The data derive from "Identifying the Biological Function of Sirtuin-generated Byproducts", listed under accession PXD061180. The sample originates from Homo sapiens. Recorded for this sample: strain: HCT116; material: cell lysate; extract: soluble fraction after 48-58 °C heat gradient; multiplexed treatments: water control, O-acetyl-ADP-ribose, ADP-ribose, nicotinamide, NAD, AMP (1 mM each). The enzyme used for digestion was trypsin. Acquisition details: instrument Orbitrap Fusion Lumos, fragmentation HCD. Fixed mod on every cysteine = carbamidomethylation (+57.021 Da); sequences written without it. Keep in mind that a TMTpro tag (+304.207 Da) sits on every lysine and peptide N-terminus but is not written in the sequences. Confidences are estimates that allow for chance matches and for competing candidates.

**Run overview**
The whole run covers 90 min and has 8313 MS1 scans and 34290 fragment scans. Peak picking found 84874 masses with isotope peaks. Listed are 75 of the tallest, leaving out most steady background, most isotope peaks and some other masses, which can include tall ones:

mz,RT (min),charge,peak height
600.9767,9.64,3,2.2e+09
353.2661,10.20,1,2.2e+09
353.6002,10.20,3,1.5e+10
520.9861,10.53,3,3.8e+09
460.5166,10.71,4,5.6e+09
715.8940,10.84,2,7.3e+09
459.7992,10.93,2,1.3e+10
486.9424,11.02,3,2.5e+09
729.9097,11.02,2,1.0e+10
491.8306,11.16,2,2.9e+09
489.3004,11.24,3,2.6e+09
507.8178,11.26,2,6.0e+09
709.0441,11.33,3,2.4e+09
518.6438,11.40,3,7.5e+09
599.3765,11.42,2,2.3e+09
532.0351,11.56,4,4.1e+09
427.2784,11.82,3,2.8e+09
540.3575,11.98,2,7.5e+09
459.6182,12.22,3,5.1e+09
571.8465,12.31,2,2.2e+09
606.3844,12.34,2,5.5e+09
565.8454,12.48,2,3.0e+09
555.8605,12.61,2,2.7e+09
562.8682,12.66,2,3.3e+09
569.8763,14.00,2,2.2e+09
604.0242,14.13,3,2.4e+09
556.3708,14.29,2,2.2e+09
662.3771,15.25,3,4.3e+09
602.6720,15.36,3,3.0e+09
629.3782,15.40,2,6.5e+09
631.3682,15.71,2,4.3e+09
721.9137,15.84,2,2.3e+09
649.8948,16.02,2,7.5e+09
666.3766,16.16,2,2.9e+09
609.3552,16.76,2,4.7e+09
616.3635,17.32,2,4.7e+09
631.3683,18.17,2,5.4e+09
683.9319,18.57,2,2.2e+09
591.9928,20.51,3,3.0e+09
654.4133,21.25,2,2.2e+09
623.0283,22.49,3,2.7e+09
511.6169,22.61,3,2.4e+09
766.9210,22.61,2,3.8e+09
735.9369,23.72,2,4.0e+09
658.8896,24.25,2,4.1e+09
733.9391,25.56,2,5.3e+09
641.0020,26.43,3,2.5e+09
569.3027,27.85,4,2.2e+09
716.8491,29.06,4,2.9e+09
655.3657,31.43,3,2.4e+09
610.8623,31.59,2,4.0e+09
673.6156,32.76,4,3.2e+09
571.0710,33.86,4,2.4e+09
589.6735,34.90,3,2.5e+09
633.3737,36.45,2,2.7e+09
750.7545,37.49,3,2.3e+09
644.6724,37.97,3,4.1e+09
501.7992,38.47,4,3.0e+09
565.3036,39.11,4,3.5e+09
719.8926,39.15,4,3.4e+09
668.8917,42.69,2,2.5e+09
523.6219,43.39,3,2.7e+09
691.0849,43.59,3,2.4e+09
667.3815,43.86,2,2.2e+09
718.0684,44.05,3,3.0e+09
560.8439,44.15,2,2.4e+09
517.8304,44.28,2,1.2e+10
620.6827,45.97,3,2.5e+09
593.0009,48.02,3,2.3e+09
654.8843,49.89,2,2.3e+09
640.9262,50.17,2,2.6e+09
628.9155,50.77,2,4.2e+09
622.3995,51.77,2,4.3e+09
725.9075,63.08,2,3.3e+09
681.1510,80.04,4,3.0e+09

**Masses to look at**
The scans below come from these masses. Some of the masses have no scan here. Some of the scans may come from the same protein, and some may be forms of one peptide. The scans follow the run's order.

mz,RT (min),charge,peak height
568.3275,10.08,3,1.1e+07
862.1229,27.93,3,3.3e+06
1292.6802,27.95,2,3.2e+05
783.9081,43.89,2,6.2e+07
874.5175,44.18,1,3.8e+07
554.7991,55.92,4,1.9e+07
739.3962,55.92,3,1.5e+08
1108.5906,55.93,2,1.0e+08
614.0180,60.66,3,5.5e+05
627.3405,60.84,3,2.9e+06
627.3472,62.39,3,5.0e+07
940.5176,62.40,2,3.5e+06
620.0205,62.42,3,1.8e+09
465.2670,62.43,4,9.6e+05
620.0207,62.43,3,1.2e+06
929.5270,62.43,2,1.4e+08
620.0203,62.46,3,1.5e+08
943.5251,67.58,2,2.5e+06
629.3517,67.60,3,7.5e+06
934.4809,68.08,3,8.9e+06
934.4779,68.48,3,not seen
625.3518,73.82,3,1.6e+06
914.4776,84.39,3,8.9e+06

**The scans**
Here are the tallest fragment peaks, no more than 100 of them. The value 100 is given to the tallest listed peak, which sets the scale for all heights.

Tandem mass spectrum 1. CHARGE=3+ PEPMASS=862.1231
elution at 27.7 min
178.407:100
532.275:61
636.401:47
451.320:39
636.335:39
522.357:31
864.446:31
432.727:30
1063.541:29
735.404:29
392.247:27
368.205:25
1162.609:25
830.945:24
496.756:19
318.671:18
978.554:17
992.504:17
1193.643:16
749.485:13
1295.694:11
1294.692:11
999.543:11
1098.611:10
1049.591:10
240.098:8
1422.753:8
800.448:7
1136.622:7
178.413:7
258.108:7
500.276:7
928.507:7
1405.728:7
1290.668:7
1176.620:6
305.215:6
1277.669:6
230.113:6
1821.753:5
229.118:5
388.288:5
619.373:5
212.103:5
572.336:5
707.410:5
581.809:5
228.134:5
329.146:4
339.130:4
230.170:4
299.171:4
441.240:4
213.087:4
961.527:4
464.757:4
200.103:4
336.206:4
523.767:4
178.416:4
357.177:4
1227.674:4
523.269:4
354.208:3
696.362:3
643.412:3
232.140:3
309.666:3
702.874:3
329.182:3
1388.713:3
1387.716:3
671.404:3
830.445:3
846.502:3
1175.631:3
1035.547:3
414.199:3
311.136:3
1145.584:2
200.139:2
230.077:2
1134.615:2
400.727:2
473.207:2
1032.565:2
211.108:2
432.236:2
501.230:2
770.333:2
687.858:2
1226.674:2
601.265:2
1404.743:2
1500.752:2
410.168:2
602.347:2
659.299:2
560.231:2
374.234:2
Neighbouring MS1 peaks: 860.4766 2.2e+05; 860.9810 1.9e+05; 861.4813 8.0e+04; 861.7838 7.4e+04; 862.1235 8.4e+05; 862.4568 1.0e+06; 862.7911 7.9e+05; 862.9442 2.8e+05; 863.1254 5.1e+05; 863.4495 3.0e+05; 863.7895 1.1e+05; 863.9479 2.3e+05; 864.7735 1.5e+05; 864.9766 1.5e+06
Ranking:
1. SPM(ox)VEQAVQTGSADNLNAK [almost certain, 99%]
From: Protein LSM14 homolog B (LSM14B, Q9BX40)
What each peak is: 636.401: y3, 451.320: y1, 636.335: b3, 522.357: y2, 864.446: b5, 1063.541: b7, 735.404: b4, 392.247: b1, 1162.609: b8, 978.554: y6, 992.504: b6, 1193.643: y9, 749.485: y4, 1295.694: y10 isotope, 1294.692: y10, 999.543: b7-CH4SO, 1098.611: b8-CH4SO, 1049.591: y7, 240.098: EQ-H2O internal, 1422.753: y11, 800.448: b5-CH4SO, 1136.622: y8, 258.108: EQ internal, 928.507: b6-CH4SO, 1405.728: y11-NH3, 1290.668: b9, 1176.620: y9-NH3, 305.215: whole tag, 1277.669: y10-NH3, 230.113: QT internal, 229.118: VE internal, 619.373: y3-NH3, 212.103: QT-H2O internal, 572.336: b3-CH4SO, 707.410: a4, 228.134: VQ internal, 329.146: EQA internal, 299.171: QAV internal, 961.527: y6-NH3, 200.103: QA internal, 357.177: VEQ internal, 702.874: y11-H2O++, 329.182: VQT internal, 671.404: b4-CH4SO, 846.502: y5-NH3, 1175.631: y9-H2O, 1035.547: a7, 414.199: ADNL internal, 311.136: EQA-H2O internal, 1145.584: b8-NH3, 200.139: VQ-CO internal, 230.077: DN internal, 1134.615: a8, 473.207: PM(ox)VE internal, 1032.565: y7-NH3, 211.108: VE-H2O internal, 1226.674: b9-CH4SO, 601.265: PM(ox)VEQ internal, 1404.743: y11-H2O

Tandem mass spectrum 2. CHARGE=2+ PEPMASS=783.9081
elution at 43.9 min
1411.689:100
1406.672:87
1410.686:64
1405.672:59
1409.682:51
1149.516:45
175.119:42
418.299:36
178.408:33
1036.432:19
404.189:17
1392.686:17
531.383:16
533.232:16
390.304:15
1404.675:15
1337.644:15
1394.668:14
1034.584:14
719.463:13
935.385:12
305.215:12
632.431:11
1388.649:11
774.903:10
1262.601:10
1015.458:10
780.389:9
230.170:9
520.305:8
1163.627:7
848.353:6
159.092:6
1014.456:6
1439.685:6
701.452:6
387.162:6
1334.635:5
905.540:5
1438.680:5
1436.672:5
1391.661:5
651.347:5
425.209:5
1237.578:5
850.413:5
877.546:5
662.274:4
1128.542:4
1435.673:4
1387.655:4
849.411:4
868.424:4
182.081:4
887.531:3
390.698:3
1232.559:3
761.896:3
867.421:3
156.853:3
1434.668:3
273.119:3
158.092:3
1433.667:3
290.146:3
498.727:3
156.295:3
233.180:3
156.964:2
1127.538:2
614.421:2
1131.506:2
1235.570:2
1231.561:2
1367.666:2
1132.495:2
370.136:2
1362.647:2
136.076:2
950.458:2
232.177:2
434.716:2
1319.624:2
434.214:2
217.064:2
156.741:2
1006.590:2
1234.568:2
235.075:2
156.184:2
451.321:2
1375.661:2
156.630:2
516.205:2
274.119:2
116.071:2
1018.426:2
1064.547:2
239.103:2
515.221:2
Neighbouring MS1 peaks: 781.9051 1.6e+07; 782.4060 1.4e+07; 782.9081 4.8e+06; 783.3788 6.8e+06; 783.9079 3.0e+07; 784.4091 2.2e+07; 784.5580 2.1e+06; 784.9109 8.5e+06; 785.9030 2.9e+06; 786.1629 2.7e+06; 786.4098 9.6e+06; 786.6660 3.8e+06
Ranking:
1. ILTSWEENDR [almost certain, 99%]
From: Serine/threonine-protein phosphatase 6 regulatory subunit 1 (PPP6R1, Q9UPN7)
What each peak is: 1149.516: y9, 175.119: y1, 418.299: b1, 1036.432: y8, 404.189: y3, 1392.686: b9, 531.383: b2, 533.232: y4, 390.304: a1, 1034.584: b6, 719.463: b4, 935.385: y7, 305.215: whole tag, 632.431: b3, 774.903: prec-H2O++, 1163.627: b7, 848.353: y6, 159.092: imm. W, 701.452: b4-H2O, 387.162: y3-NH3, 905.540: b5, 877.546: a5, 662.274: y5, 887.531: b5-H2O, 273.119: y2-NH3, 158.092: y1-NH3, 290.146: y2, 614.421: b3-H2O, 1131.506: y9-H2O, 1132.495: y9-NH3, 1006.590: a6, 1375.661: b9-NH3, 516.205: y4-NH3, 1018.426: y8-H2O, 515.221: y4-H2O

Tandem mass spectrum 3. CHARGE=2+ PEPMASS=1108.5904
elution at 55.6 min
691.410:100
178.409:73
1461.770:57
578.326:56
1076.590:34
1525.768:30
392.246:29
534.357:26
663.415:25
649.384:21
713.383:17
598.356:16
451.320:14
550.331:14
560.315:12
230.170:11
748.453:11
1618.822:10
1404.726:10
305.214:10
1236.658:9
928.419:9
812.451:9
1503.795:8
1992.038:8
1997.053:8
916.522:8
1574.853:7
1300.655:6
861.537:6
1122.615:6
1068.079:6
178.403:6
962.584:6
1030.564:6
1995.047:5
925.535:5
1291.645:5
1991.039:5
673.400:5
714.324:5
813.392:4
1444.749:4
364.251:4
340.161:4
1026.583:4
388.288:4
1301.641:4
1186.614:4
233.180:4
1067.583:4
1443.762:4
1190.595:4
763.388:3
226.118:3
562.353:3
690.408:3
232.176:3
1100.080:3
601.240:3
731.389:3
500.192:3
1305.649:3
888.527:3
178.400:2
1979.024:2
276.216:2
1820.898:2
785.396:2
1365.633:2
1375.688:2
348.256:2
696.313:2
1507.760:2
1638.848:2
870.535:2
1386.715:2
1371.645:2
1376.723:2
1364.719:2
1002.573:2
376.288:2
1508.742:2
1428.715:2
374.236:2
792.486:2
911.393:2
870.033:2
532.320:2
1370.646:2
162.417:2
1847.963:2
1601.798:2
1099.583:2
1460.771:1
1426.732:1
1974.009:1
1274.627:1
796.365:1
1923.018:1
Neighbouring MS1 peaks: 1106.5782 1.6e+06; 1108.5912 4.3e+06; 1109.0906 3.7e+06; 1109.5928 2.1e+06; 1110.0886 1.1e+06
Ranking:
1. SWLPQNCTLVDM(ox)K [almost certain, 99%]
From: Bifunctional phosphoribosylaminoimidazole carboxylase/phosphoribosylaminoimidazole succinocarboxamide synthetase (PAICS, P22234)
What each peak is: 691.410: b3, 1461.770: y10-CH4SO, 578.326: b2, 1076.590: prec-CH4SO++, 1525.768: y10, 392.246: b1, 534.357: y2-CH4SO, 663.415: a3, 649.384: y3-CH4SO, 713.383: y3, 598.356: y2, 451.320: y1, 550.331: a2, 560.315: b2-H2O, 748.453: y4-CH4SO, 1618.822: b11, 1404.726: b9, 305.214: whole tag, 1236.658: y8-CH4SO, 812.451: y4, 1503.795: b10, 916.522: b5, 1574.853: y11-CH4SO, 1300.655: y8, 861.537: y5-CH4SO, 1122.615: y7-CH4SO, 962.584: y6-CH4SO, 1030.564: b6, 925.535: y5, 1291.645: b8, 673.400: b3-H2O, 714.324: PQNCTL internal, 364.251: a1, 340.161: PQN internal, 1026.583: y6, 1186.614: y7, 1190.595: b7, 763.388: y10++, 226.118: PQ internal, 1100.080: prec-NH3++, 601.240: PQNCT internal, 731.389: y10-CH4SO++, 500.192: PQNC internal, 888.527: a5, 1507.760: y10-H2O, 1638.848: y11, 1386.715: b9-H2O, 1364.719: y9-CH4SO, 1002.573: a6, 1508.742: y10-NH3, 1428.715: y9, 1601.798: b11-NH3, 1099.583: prec-H2O++, 1274.627: b8-NH3

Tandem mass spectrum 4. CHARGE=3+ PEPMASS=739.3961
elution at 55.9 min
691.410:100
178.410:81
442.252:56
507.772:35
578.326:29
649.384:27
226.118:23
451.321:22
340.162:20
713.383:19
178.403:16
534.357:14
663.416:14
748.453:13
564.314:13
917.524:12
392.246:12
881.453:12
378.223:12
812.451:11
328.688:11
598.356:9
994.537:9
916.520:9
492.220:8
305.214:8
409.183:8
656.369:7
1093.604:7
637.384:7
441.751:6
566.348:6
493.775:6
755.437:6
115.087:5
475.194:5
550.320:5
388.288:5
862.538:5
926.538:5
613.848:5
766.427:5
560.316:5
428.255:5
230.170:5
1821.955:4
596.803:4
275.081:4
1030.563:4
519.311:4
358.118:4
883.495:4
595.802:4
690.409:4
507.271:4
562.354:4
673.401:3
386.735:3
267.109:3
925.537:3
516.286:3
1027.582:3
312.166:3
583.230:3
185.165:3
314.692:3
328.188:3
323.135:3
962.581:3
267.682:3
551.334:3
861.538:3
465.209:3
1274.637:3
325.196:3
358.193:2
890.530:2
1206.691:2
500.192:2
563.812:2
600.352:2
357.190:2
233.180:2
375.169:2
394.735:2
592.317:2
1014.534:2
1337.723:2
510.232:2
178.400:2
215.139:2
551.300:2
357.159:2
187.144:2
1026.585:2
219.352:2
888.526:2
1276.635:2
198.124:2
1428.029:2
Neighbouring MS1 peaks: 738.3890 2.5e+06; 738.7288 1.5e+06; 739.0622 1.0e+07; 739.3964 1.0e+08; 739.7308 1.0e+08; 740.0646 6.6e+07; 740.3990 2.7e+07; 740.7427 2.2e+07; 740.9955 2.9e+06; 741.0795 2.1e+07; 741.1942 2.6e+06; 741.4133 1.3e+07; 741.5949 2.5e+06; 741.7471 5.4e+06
The same neutral mass as scan 3, at another charge and at about the same time. Recurring here: scan 3's b5, b6, y1, y2, y3, y4, y5 and y6.
Ranking:
1. SWLPQNCTLVDM(ox)K [almost certain, 99%]
From: Bifunctional phosphoribosylaminoimidazole carboxylase/phosphoribosylaminoimidazole succinocarboxamide synthetase (PAICS, P22234)
What each peak is: 691.410: b3, 578.326: b2, 649.384: y3-CH4SO, 451.321: y1, 340.162: PQN internal, 713.383: y3, 534.357: y2-CH4SO, 663.416: a3, 748.453: y4-CH4SO, 392.246: b1, 812.451: y4, 598.356: y2, 916.520: b5, 305.214: whole tag, 560.316: b2-H2O, 1030.563: b6, 673.401: b3-H2O, 925.537: y5, 328.188: LVD internal, 962.581: y6-CH4SO, 861.538: y5-CH4SO, 500.192: PQNC internal, 375.169: CTL internal, 357.159: CTL-H2O internal, 1026.585: y6, 888.526: a5

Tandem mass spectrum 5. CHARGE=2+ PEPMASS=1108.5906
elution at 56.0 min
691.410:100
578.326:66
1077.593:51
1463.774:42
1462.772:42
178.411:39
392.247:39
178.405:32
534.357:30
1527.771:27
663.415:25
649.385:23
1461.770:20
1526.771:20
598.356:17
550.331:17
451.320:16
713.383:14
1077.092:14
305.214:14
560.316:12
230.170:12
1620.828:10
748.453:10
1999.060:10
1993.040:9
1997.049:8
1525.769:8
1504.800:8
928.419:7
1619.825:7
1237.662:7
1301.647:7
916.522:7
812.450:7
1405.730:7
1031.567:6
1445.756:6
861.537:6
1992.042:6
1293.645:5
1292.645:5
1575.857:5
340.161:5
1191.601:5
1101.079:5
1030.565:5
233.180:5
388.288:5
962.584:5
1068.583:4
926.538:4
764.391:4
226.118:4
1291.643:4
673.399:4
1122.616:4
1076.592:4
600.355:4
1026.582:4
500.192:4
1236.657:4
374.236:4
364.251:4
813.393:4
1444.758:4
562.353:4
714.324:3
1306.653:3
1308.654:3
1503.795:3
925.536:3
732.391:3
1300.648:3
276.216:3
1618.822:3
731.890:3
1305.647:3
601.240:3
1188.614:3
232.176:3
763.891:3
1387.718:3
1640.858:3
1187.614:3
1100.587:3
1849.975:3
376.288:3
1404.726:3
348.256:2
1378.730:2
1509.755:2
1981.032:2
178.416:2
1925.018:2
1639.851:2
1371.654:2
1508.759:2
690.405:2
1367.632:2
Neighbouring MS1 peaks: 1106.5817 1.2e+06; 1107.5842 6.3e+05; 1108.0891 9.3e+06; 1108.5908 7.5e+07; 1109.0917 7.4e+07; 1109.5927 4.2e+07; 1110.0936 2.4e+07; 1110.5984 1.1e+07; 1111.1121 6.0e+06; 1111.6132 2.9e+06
The same neutral mass as scan 4, in a different charge state and at about the same time. The peaks in common include scan 4's b5, b6, y1, y2, y3, y4, y5 and y6.
Ranking:
1. SWLPQNCTLVDM(ox)K [almost certain, 99%]
From: Bifunctional phosphoribosylaminoimidazole carboxylase/phosphoribosylaminoimidazole succinocarboxamide synthetase (PAICS, P22234)
What each peak is: 691.410: b3, 578.326: b2, 392.247: b1, 534.357: y2-CH4SO, 663.415: a3, 649.385: y3-CH4SO, 1461.770: y10-CH4SO, 598.356: y2, 550.331: a2, 451.320: y1, 713.383: y3, 305.214: whole tag, 560.316: b2-H2O, 1620.828: y11-H2O, 748.453: y4-CH4SO, 1525.769: y10, 916.522: b5, 812.450: y4, 861.537: y5-CH4SO, 1293.645: b8 2nd isotope, 1292.645: b8 isotope, 340.161: PQN internal, 1030.565: b6, 962.584: y6-CH4SO, 1291.643: b8, 673.399: b3-H2O, 1122.616: y7-CH4SO, 1076.592: prec-CH4SO++, 1026.582: y6, 500.192: PQNC internal, 1236.657: y8-CH4SO, 364.251: a1, 714.324: PQNCTL internal, 1503.795: b10, 925.536: y5, 1300.648: y8, 1618.822: b11, 601.240: PQNCT internal, 1404.726: b9

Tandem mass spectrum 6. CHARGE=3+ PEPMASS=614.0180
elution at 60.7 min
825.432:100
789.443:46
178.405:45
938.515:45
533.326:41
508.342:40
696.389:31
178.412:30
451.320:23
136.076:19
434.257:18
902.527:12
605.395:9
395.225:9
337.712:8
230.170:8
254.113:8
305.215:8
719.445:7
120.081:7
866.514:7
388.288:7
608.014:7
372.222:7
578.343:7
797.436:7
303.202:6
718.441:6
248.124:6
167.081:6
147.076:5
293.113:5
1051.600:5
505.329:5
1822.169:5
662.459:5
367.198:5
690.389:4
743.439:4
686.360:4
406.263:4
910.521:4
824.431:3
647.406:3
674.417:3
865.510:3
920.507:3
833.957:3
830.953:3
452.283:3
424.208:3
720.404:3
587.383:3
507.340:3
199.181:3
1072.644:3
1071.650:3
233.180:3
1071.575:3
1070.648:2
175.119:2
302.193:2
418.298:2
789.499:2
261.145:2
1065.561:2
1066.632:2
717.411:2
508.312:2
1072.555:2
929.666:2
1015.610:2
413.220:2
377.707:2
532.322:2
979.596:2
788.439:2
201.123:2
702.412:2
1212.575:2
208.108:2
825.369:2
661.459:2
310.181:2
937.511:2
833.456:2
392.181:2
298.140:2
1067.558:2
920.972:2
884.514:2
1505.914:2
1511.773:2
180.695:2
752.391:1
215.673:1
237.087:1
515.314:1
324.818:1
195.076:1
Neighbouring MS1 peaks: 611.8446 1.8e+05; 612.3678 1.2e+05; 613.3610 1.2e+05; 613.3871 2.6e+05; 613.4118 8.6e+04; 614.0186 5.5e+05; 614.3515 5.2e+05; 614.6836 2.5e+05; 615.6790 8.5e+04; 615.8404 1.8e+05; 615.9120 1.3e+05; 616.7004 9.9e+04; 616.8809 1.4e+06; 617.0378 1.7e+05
Ranking:
1. EVYELLDS(-h2o)PGK [more likely than not, 80%]
2. EVYELLD(-h2o)SPGK [less likely, 5%]
The doubt is over which residue is modified.
From: Bifunctional phosphoribosylaminoimidazole carboxylase/phosphoribosylaminoimidazole succinocarboxamide synthetase (PAICS, P22234)
What each peak is, taking the likeliest candidate: 825.432: b4, 789.443: y5, 938.515: b5, 533.326: b2, 508.342: y2, 696.389: b3, 451.320: y1, 136.076: imm. Y, 434.257: b1, 902.527: y6, 605.395: y3, 395.225: y5++, 337.712: y4++, 305.215: whole tag, 608.014: prec-H2O+++, 797.436: a4, 303.202: y3++, 167.081: S(-h2o)P internal, 293.113: YE internal, 1051.600: b6, 505.329: a2, 406.263: a1, 910.521: a5, 674.417: y4, 920.507: b5-H2O, 587.383: y3-H2O, 508.312: y7++, 1015.610: y7, 392.181: VYE internal, 298.140: LDS(-h2o) internal, 884.514: y6-H2O, 515.314: b2-H2O

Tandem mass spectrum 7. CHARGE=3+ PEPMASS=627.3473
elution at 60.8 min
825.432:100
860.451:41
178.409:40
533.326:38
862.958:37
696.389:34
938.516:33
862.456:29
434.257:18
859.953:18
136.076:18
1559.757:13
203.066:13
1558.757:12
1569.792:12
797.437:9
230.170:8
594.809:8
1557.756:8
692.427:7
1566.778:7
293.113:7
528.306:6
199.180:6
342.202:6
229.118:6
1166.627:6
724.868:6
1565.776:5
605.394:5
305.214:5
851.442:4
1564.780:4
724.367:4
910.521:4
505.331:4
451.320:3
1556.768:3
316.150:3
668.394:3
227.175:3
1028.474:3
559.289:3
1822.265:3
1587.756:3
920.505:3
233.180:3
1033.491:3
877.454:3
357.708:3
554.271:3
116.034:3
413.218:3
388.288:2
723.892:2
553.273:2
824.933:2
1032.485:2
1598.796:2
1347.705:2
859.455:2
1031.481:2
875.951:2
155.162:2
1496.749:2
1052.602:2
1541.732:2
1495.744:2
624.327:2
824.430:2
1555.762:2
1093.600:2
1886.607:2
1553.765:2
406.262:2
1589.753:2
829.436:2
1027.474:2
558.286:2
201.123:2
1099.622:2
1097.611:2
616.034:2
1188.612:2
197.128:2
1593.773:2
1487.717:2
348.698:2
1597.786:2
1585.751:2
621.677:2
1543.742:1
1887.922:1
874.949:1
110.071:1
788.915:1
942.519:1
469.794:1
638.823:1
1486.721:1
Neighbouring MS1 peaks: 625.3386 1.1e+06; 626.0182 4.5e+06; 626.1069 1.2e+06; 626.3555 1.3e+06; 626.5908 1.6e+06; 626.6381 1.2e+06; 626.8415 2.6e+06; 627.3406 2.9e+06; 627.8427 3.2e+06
Ranking:
1. EVYELLDSPGK with a sodium ion in place of a proton (+21.982 Da); the site is not settled [highly likely, 90%]
From: Bifunctional phosphoribosylaminoimidazole carboxylase/phosphoribosylaminoimidazole succinocarboxamide synthetase (PAICS, P22234)
What each peak is: 825.432: b4, 533.326: b2, 696.389: b3, 938.516: b5, 434.257: b1, 136.076: imm. Y, 797.437: a4, 692.427: y4, 293.113: YE internal, 528.306: y7++, 199.180: LL-CO internal, 1166.627: y8-H2O, 605.394: y3, 305.214: whole tag, 910.521: a5, 505.331: a2, 451.320: y1, 668.394: a3, 227.175: LL internal, 920.505: b5-H2O, 723.892: y10++, 1347.705: y9, 406.262: a1, 829.436: y5, 1188.612: b7, 621.677: prec-NH3+++, 942.519: y6

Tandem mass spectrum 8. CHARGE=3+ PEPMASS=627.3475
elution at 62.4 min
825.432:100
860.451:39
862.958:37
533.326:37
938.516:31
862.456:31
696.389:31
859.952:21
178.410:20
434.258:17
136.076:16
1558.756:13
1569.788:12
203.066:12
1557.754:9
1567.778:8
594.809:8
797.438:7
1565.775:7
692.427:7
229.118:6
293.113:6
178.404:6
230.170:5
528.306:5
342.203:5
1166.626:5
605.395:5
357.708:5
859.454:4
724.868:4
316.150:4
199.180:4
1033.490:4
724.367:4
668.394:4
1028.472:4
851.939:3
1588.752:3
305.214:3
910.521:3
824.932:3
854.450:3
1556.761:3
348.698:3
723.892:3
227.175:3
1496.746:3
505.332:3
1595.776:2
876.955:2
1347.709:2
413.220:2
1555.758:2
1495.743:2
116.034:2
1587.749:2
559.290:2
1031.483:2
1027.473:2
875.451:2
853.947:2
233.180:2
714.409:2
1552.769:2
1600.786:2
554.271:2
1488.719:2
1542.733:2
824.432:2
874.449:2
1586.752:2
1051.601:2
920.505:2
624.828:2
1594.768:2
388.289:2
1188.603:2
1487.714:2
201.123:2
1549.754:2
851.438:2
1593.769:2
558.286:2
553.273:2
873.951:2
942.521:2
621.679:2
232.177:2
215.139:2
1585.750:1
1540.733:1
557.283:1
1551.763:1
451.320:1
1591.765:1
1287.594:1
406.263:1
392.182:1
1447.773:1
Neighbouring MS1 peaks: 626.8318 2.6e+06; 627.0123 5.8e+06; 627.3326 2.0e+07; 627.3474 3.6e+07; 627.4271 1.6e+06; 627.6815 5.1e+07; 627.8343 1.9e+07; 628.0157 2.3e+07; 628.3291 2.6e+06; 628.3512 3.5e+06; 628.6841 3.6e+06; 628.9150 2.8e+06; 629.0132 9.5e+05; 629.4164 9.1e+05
The same precursor as scan 7, but 2 min later. The peaks in common include scan 7's b7, y1, y3, y4, y6, y7++, y9 and y10++.
Ranking:
1. EVYELLDSPGK with a sodium ion in place of a proton (+21.982 Da) (unlocalised) [highly likely, 90%]
From: Bifunctional phosphoribosylaminoimidazole carboxylase/phosphoribosylaminoimidazole succinocarboxamide synthetase (PAICS, P22234)
What each peak is: 825.432: b4, 533.326: b2, 938.516: b5, 696.389: b3, 434.258: b1, 136.076: imm. Y, 797.438: a4, 692.427: y4, 293.113: YE internal, 528.306: y7++, 1166.626: y8-H2O, 605.395: y3, 199.180: LL-CO internal, 668.394: a3, 305.214: whole tag, 910.521: a5, 723.892: y10++, 227.175: LL internal, 505.332: a2, 1347.709: y9, 1051.601: b6, 920.505: b5-H2O, 1188.603: b7, 942.521: y6, 451.320: y1, 406.263: a1, 392.182: VYE internal

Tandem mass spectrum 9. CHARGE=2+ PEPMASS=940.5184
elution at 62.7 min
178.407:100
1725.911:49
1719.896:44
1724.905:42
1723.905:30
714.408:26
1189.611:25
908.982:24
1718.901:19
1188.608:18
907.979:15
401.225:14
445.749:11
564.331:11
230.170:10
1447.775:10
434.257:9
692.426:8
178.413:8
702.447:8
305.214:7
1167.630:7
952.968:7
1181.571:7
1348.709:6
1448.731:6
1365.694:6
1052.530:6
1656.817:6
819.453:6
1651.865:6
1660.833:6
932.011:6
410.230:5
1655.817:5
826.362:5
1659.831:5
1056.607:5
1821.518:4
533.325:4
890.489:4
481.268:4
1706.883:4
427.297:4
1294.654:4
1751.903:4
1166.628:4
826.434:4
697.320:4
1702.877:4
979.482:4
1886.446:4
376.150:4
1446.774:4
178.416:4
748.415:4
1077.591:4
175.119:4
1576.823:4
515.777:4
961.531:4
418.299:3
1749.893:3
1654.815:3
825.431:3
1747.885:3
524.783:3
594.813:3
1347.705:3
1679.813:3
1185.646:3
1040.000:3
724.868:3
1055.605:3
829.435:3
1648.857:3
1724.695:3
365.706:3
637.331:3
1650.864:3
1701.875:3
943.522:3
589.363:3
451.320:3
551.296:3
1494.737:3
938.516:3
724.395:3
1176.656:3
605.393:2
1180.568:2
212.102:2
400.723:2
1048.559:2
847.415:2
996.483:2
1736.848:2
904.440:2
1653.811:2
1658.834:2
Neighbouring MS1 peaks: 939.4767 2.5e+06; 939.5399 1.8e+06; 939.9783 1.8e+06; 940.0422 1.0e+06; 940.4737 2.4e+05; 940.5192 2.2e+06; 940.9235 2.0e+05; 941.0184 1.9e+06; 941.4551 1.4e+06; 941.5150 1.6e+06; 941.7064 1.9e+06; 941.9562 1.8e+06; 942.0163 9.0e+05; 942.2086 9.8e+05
Ranking:
1. EVYELLDSPGK and a sodium ion in place of a proton (+21.982 Da), position not fixed by the fragments [about even, 40%]
From: Bifunctional phosphoribosylaminoimidazole carboxylase/phosphoribosylaminoimidazole succinocarboxamide synthetase (PAICS, P22234), if the peptide is right
What each peak is: 1189.611: b7 isotope, 1188.608: b7, 434.257: b1, 692.426: y4, 305.214: whole tag, 932.011: prec-NH3++, 533.325: b2, 1166.628: y8-H2O, 1446.774: y10, 825.431: b4, 1347.705: y9, 1055.605: y7, 829.435: y5, 451.320: y1, 938.516: b5, 605.393: y3

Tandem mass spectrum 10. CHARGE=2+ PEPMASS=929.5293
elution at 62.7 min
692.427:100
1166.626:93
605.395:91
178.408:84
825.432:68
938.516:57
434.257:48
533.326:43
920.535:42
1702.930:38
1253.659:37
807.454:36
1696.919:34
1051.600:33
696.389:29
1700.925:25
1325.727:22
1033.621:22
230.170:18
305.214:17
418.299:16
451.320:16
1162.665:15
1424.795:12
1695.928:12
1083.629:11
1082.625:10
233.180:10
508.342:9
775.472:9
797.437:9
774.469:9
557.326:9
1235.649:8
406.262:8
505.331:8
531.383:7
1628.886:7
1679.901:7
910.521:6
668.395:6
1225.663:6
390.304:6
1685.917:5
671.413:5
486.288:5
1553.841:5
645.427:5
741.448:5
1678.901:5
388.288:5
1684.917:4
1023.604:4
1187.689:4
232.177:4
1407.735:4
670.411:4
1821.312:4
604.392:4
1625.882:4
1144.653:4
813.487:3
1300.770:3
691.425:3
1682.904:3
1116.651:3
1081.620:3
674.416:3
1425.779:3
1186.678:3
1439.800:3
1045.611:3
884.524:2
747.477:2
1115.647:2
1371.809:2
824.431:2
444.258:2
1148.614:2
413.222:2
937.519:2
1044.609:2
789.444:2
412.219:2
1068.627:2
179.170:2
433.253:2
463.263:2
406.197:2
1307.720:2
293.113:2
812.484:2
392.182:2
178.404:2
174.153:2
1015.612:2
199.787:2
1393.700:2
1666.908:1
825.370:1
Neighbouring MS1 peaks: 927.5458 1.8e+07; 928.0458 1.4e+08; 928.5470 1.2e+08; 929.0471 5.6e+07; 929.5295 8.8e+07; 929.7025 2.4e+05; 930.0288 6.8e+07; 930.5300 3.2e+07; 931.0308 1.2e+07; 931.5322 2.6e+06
Relative to scan 7, this peptide measures about 21.98 Da lighter. Shared peaks include that scan's b1, b2, b3, b4, b5, y1, y3 and y4. Shifted by that mass: that scan's b7 to 1166.626, y5 to 807.454, y6 to 920.535, y9 to 1325.727.
Ranking:
1. EVYELLDSPGK [almost certain, 99%]
From: Bifunctional phosphoribosylaminoimidazole carboxylase/phosphoribosylaminoimidazole succinocarboxamide synthetase (PAICS, P22234)
What each peak is: 692.427: y4, 1166.626: b7, 605.395: y3, 825.432: b4, 938.516: b5, 434.257: b1, 533.326: b2, 920.535: y6, 1253.659: b8, 807.454: y5, 1051.600: b6, 696.389: b3, 1325.727: y9, 1033.621: y7, 305.214: whole tag, 451.320: y1, 1162.665: y8, 1424.795: y10, 508.342: y2, 797.437: a4, 1235.649: b8-H2O, 406.262: a1, 505.331: a2, 910.521: a5, 668.395: a3, 1225.663: a8, 1023.604: a6, 1407.735: b10, 1144.653: y8-H2O, 674.416: y4-H2O, 1148.614: b7-H2O, 789.444: y5-H2O, 406.197: YEL internal, 1307.720: y9-H2O, 293.113: YE internal, 392.182: VYE internal, 1015.612: y7-H2O

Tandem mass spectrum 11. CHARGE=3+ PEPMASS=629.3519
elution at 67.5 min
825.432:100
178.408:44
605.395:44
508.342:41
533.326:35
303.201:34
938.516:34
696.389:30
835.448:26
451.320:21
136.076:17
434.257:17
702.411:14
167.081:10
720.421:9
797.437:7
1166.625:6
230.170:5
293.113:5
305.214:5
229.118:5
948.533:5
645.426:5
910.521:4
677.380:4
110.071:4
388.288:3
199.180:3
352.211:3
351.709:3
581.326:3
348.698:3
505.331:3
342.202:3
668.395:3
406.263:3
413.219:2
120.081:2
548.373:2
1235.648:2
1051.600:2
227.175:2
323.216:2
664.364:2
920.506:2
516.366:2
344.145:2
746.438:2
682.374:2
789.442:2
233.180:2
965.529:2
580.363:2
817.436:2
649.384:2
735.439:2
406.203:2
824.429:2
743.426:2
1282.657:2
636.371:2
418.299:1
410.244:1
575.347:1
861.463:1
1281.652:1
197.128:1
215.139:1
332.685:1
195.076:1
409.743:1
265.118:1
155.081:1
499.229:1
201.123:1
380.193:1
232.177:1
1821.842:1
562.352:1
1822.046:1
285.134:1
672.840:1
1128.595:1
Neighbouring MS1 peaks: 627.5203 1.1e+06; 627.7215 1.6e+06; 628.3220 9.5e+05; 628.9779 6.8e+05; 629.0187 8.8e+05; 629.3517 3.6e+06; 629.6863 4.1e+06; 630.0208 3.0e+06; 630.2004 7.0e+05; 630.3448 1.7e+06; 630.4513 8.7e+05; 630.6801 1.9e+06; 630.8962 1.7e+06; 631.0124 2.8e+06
Against scan 10, this peptide measures about 27.99 Da heavier. The peaks in common include that scan's b3, b4, b5, b6, b7, y1, y2 and y3. Shifted by that mass: that scan's b8 to 1281.652, y4 to 720.421, y5 to 835.448, y6 to 948.533.
Ranking:
1. EVYELLDS(fo)PGK [highly likely, 90%]
From: Bifunctional phosphoribosylaminoimidazole carboxylase/phosphoribosylaminoimidazole succinocarboxamide synthetase (PAICS, P22234)
What each peak is: 825.432: b4, 605.395: y3, 508.342: y2, 533.326: b2, 303.201: y3++, 938.516: b5, 696.389: b3, 835.448: y5, 451.320: y1, 136.076: imm. Y, 434.257: b1, 702.411: y4-H2O, 720.421: y4, 797.437: a4, 1166.625: b7, 293.113: YE internal, 305.214: whole tag, 229.118: LD internal, 948.533: y6, 910.521: a5, 199.180: LL-CO internal, 351.709: y4-H2O++, 505.331: a2, 342.202: LLD internal, 668.395: a3, 406.263: a1, 1051.600: b6, 227.175: LL internal, 920.506: b5-H2O, 344.145: LDS(fo) internal, 817.436: y5-H2O, 1282.657: b8 isotope, 1281.652: b8, 265.118: YE-CO internal, 155.081: PG internal, 201.123: LD-CO internal

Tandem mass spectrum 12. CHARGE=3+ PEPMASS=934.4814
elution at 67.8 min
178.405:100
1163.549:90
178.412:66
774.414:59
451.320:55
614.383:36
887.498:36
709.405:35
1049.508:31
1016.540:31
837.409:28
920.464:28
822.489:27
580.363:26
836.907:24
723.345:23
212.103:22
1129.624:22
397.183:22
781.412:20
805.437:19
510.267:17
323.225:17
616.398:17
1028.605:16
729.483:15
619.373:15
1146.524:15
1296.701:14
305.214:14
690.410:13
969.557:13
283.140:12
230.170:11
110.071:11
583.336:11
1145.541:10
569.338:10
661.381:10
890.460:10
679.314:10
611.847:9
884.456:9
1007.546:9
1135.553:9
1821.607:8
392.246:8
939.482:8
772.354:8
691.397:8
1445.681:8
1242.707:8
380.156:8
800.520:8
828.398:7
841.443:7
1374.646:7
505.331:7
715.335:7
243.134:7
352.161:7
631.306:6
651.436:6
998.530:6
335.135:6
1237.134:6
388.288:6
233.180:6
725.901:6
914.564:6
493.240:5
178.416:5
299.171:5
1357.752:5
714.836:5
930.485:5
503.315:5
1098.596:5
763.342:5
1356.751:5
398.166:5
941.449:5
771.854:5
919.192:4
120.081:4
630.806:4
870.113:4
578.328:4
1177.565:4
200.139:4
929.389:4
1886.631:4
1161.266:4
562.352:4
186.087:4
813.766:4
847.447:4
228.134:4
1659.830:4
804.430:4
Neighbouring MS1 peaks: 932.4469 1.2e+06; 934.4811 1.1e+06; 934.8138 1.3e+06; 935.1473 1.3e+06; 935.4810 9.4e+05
Ranking:
1. SLNADDENPNANLLEICYK [almost certain, 99%]
From: Serine/threonine-protein phosphatase 6 regulatory subunit 1 (PPP6R1, Q9UPN7)
What each peak is: 1163.549: b8, 774.414: y3, 451.320: y1, 614.383: y2, 887.498: y4, 1049.508: b7, 1016.540: y5, 920.464: b6, 1129.624: y6, 397.183: NPNA internal, 805.437: b5, 510.267: PNANL internal, 619.373: b3, 1146.524: b8-NH3, 305.214: whole tag, 690.410: b4, 283.140: PNA internal, 1145.541: b8-H2O, 1135.553: a8, 392.246: b1, 1445.681: b11, 1242.707: y7, 1374.646: b10, 505.331: b2, 998.530: y5-H2O, 299.171: LNA internal, 1357.752: y8 isotope, 1356.751: y8

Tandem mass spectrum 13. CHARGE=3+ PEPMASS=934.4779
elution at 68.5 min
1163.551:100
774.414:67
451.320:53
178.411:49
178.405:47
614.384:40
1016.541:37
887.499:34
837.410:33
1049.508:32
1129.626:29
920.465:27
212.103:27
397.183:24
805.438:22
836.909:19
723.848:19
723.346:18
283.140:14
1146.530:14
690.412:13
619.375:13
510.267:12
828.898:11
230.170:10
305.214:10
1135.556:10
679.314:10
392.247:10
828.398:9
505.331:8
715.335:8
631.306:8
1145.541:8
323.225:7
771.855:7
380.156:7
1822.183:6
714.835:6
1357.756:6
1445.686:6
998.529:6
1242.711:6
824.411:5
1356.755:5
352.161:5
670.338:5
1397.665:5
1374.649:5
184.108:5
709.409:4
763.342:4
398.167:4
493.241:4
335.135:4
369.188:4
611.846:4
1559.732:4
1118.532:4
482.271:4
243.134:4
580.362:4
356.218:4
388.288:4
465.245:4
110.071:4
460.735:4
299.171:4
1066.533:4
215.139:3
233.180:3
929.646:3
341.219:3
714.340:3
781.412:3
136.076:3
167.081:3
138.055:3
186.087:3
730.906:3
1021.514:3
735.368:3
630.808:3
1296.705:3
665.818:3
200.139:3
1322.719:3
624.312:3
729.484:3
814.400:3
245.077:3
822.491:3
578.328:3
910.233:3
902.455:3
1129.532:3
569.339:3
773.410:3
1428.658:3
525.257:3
Same precursor as scan 12. The peaks in common include scan 12's y1, y2, y3, y4, y5, y6, y7 and y8.
Ranking:
1. SLNADDENPNANLLEICYK [almost certain, 99%]
From: Serine/threonine-protein phosphatase 6 regulatory subunit 1 (PPP6R1, Q9UPN7)
What each peak is: 1163.551: b8, 774.414: y3, 451.320: y1, 614.384: y2, 1016.541: y5, 887.499: y4, 1049.508: b7, 1129.626: y6, 920.465: b6, 212.103: NP internal, 397.183: NPNA internal, 805.438: b5, 283.140: PNA internal, 1146.530: b8-NH3, 690.412: b4, 619.375: b3, 510.267: PNANL internal, 305.214: whole tag, 1135.556: a8, 392.247: b1, 505.331: b2, 1145.541: b8-H2O, 1357.756: y8 isotope, 1445.686: b11, 998.529: y5-H2O, 1242.711: y7, 1356.755: y8, 1374.649: b10, 184.108: NP-CO internal, 1559.732: b12, 243.134: LE internal, 356.218: LLE internal, 299.171: LNA internal, 215.139: LE-CO internal, 341.219: NLL internal, 136.076: imm. Y, 186.087: NA internal, 1021.514: a7, 245.077: DE internal, 902.455: b6-H2O, 1428.658: b11-NH3

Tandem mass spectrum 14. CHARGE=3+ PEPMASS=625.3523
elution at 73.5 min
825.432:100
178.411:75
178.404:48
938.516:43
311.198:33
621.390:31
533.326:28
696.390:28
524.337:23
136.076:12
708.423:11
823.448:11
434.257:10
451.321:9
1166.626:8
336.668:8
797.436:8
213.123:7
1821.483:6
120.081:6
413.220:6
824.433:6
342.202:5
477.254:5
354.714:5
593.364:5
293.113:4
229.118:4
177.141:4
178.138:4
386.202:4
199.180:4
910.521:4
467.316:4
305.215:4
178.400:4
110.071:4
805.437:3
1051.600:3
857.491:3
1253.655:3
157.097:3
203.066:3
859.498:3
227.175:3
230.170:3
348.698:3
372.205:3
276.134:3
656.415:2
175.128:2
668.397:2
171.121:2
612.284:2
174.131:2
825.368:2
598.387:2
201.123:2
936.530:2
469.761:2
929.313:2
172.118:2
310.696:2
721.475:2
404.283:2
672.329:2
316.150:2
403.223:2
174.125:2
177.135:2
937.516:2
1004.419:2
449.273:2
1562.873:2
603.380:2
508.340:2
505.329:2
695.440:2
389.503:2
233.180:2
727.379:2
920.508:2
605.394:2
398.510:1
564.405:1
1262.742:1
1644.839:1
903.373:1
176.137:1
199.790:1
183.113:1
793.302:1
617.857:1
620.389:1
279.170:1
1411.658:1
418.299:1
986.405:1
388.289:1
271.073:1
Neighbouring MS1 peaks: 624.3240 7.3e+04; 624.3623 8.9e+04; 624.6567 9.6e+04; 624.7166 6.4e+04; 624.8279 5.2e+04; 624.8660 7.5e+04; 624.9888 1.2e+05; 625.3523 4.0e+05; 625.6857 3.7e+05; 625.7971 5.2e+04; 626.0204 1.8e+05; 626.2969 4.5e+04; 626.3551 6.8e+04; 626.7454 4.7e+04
Relative to scan 10, this peptide measures about 15.99 Da heavier. The peaks in common include that scan's b3, b4, b5, b6, b7, b8, y1 and y2. Moved by the same mass: scan 10's y3 to 621.390, y4 to 708.423, y5 to 823.448, y6 to 936.530.
Ranking:
1. EVYELLDSP(ox)GK [about even, 60%]
From: Bifunctional phosphoribosylaminoimidazole carboxylase/phosphoribosylaminoimidazole succinocarboxamide synthetase (PAICS, P22234), if the peptide is right
What each peak is: 825.432: b4, 938.516: b5, 311.198: y3++, 621.390: y3, 533.326: b2, 696.390: b3, 136.076: imm. Y, 708.423: y4, 823.448: y5, 434.257: b1, 451.321: y1, 1166.626: b7, 797.436: a4, 342.202: LLD internal, 354.714: y4++, 293.113: YE internal, 229.118: LD internal, 199.180: LL-CO internal, 910.521: a5, 305.215: whole tag, 805.437: y5-H2O, 1051.600: b6, 1253.655: b8, 203.066: DS internal, 227.175: LL internal, 668.397: a3, 201.123: LD-CO internal, 936.530: y6, 316.150: LDS internal, 403.223: y5-H2O++, 603.380: y3-H2O, 508.340: y2, 505.329: a2, 920.508: b5-H2O

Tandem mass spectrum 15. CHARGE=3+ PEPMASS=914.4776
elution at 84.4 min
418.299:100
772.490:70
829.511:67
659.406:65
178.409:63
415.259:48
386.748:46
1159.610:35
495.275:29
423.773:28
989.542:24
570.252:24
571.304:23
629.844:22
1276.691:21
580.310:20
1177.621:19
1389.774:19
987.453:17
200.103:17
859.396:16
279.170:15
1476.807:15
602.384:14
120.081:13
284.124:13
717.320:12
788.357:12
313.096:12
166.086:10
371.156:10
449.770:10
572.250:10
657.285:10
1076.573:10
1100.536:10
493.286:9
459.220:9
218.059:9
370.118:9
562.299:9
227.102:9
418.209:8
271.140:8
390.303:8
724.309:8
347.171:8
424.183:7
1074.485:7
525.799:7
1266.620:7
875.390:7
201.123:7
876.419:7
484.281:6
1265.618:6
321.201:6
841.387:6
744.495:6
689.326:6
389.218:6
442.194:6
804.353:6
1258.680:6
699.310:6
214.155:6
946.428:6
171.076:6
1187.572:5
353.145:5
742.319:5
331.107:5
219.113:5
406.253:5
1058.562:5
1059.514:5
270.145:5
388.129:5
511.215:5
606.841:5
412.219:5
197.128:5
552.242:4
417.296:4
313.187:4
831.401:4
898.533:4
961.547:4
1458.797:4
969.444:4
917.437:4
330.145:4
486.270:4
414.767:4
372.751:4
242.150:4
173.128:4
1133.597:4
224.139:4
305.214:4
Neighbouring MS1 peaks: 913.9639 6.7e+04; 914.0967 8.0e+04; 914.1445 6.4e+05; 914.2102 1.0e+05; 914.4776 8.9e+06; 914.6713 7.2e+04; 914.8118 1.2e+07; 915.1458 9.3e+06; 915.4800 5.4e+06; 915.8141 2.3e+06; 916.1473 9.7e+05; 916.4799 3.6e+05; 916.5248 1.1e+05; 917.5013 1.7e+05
Ranking:
1. LPSGLGCSTVLSPEGSAQFAAQIF [almost certain, 99%]
From: Bifunctional phosphoribosylaminoimidazole carboxylase/phosphoribosylaminoimidazole succinocarboxamide synthetase (PAICS, P22234)
What each peak is: 418.299: b1, 772.490: b5, 829.511: b6, 659.406: b4, 1159.610: b9-H2O, 989.542: b7, 570.252: PEGSAQ internal, 1276.691: b10, 1177.621: b9, 1389.774: b11, 279.170: y2, 1476.807: b12, 602.384: b3, 120.081: imm. F, 284.124: PEG internal, 166.086: y1, 371.156: SPEG internal, 572.250: PSGLGC internal, 1076.573: b8, 418.209: AQFA internal, 271.140: AAQ internal, 390.303: a1, 347.171: AQF internal, 1266.620: y12 isotope, 1265.618: y12, 744.495: a5, 389.218: y3-H2O, 442.194: PEGSA internal, 1258.680: b10-H2O, 1058.562: b8-H2O, 412.219: PSGLG internal, 313.187: AQI internal, 961.547: a7, 1458.797: b12-H2O, 305.214: whole tag

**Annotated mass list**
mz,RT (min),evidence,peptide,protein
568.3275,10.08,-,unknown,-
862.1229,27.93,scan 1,SPM(ox)VEQAVQTGSADNLNAK,LSM14B
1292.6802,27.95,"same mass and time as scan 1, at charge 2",SPM(ox)VEQAVQTGSADNLNAK,LSM14B
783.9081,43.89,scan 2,ILTSWEENDR,PPP6R1
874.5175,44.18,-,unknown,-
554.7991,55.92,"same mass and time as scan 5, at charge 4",SWLPQNCTLVDM(ox)K,PAICS
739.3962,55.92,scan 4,SWLPQNCTLVDM(ox)K,PAICS
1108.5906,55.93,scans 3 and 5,SWLPQNCTLVDM(ox)K,PAICS
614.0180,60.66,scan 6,EVYELLDS(-h2o)PGK (site uncertain),PAICS
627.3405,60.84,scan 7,"EVYELLDSPGK and a sodium ion in place of a proton (+21.982 Da), position not fixed by the fragments",PAICS
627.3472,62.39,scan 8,EVYELLDSPGK with a sodium ion in place of a proton (+21.982 Da); the site is not settled,PAICS
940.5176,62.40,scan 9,"EVYELLDSPGK plus a sodium ion in place of a proton (+21.982 Da), site not determined (only a guess)","PAICS, if the peptide is right"
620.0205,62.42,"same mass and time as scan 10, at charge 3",EVYELLDSPGK,PAICS
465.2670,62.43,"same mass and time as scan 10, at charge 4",EVYELLDSPGK,PAICS
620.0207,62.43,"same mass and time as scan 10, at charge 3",EVYELLDSPGK,PAICS
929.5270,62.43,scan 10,EVYELLDSPGK,PAICS
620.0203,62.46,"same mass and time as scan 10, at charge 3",EVYELLDSPGK,PAICS
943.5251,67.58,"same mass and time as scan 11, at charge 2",EVYELLDS(fo)PGK,PAICS
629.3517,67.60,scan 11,EVYELLDS(fo)PGK,PAICS
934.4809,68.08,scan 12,SLNADDENPNANLLEICYK,PPP6R1
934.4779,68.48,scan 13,SLNADDENPNANLLEICYK,PPP6R1
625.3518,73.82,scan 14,EVYELLDSP(ox)GK (uncertain),"PAICS, if the peptide is right"
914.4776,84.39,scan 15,LPSGLGCSTVLSPEGSAQFAAQIF,PAICS

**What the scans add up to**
- Scans 2, 12 and 13: 2 peptides of Serine/threonine-protein phosphatase 6 regulatory subunit 1 (PPP6R1, Q9UPN7). These scans cover residues 443-452 and 596-614 of its 881 residues.
- Scans 3, 4, 5, 6, 7, 8, 10, 11 and 15: 3 peptides of Bifunctional phosphoribosylaminoimidazole carboxylase/phosphoribosylaminoimidazole succinocarboxamide synthetase (PAICS, P22234). These scans cover residues 20-30, 179-191 and 368-391 of its 425 residues. Scans 9 and 14 may belong here too.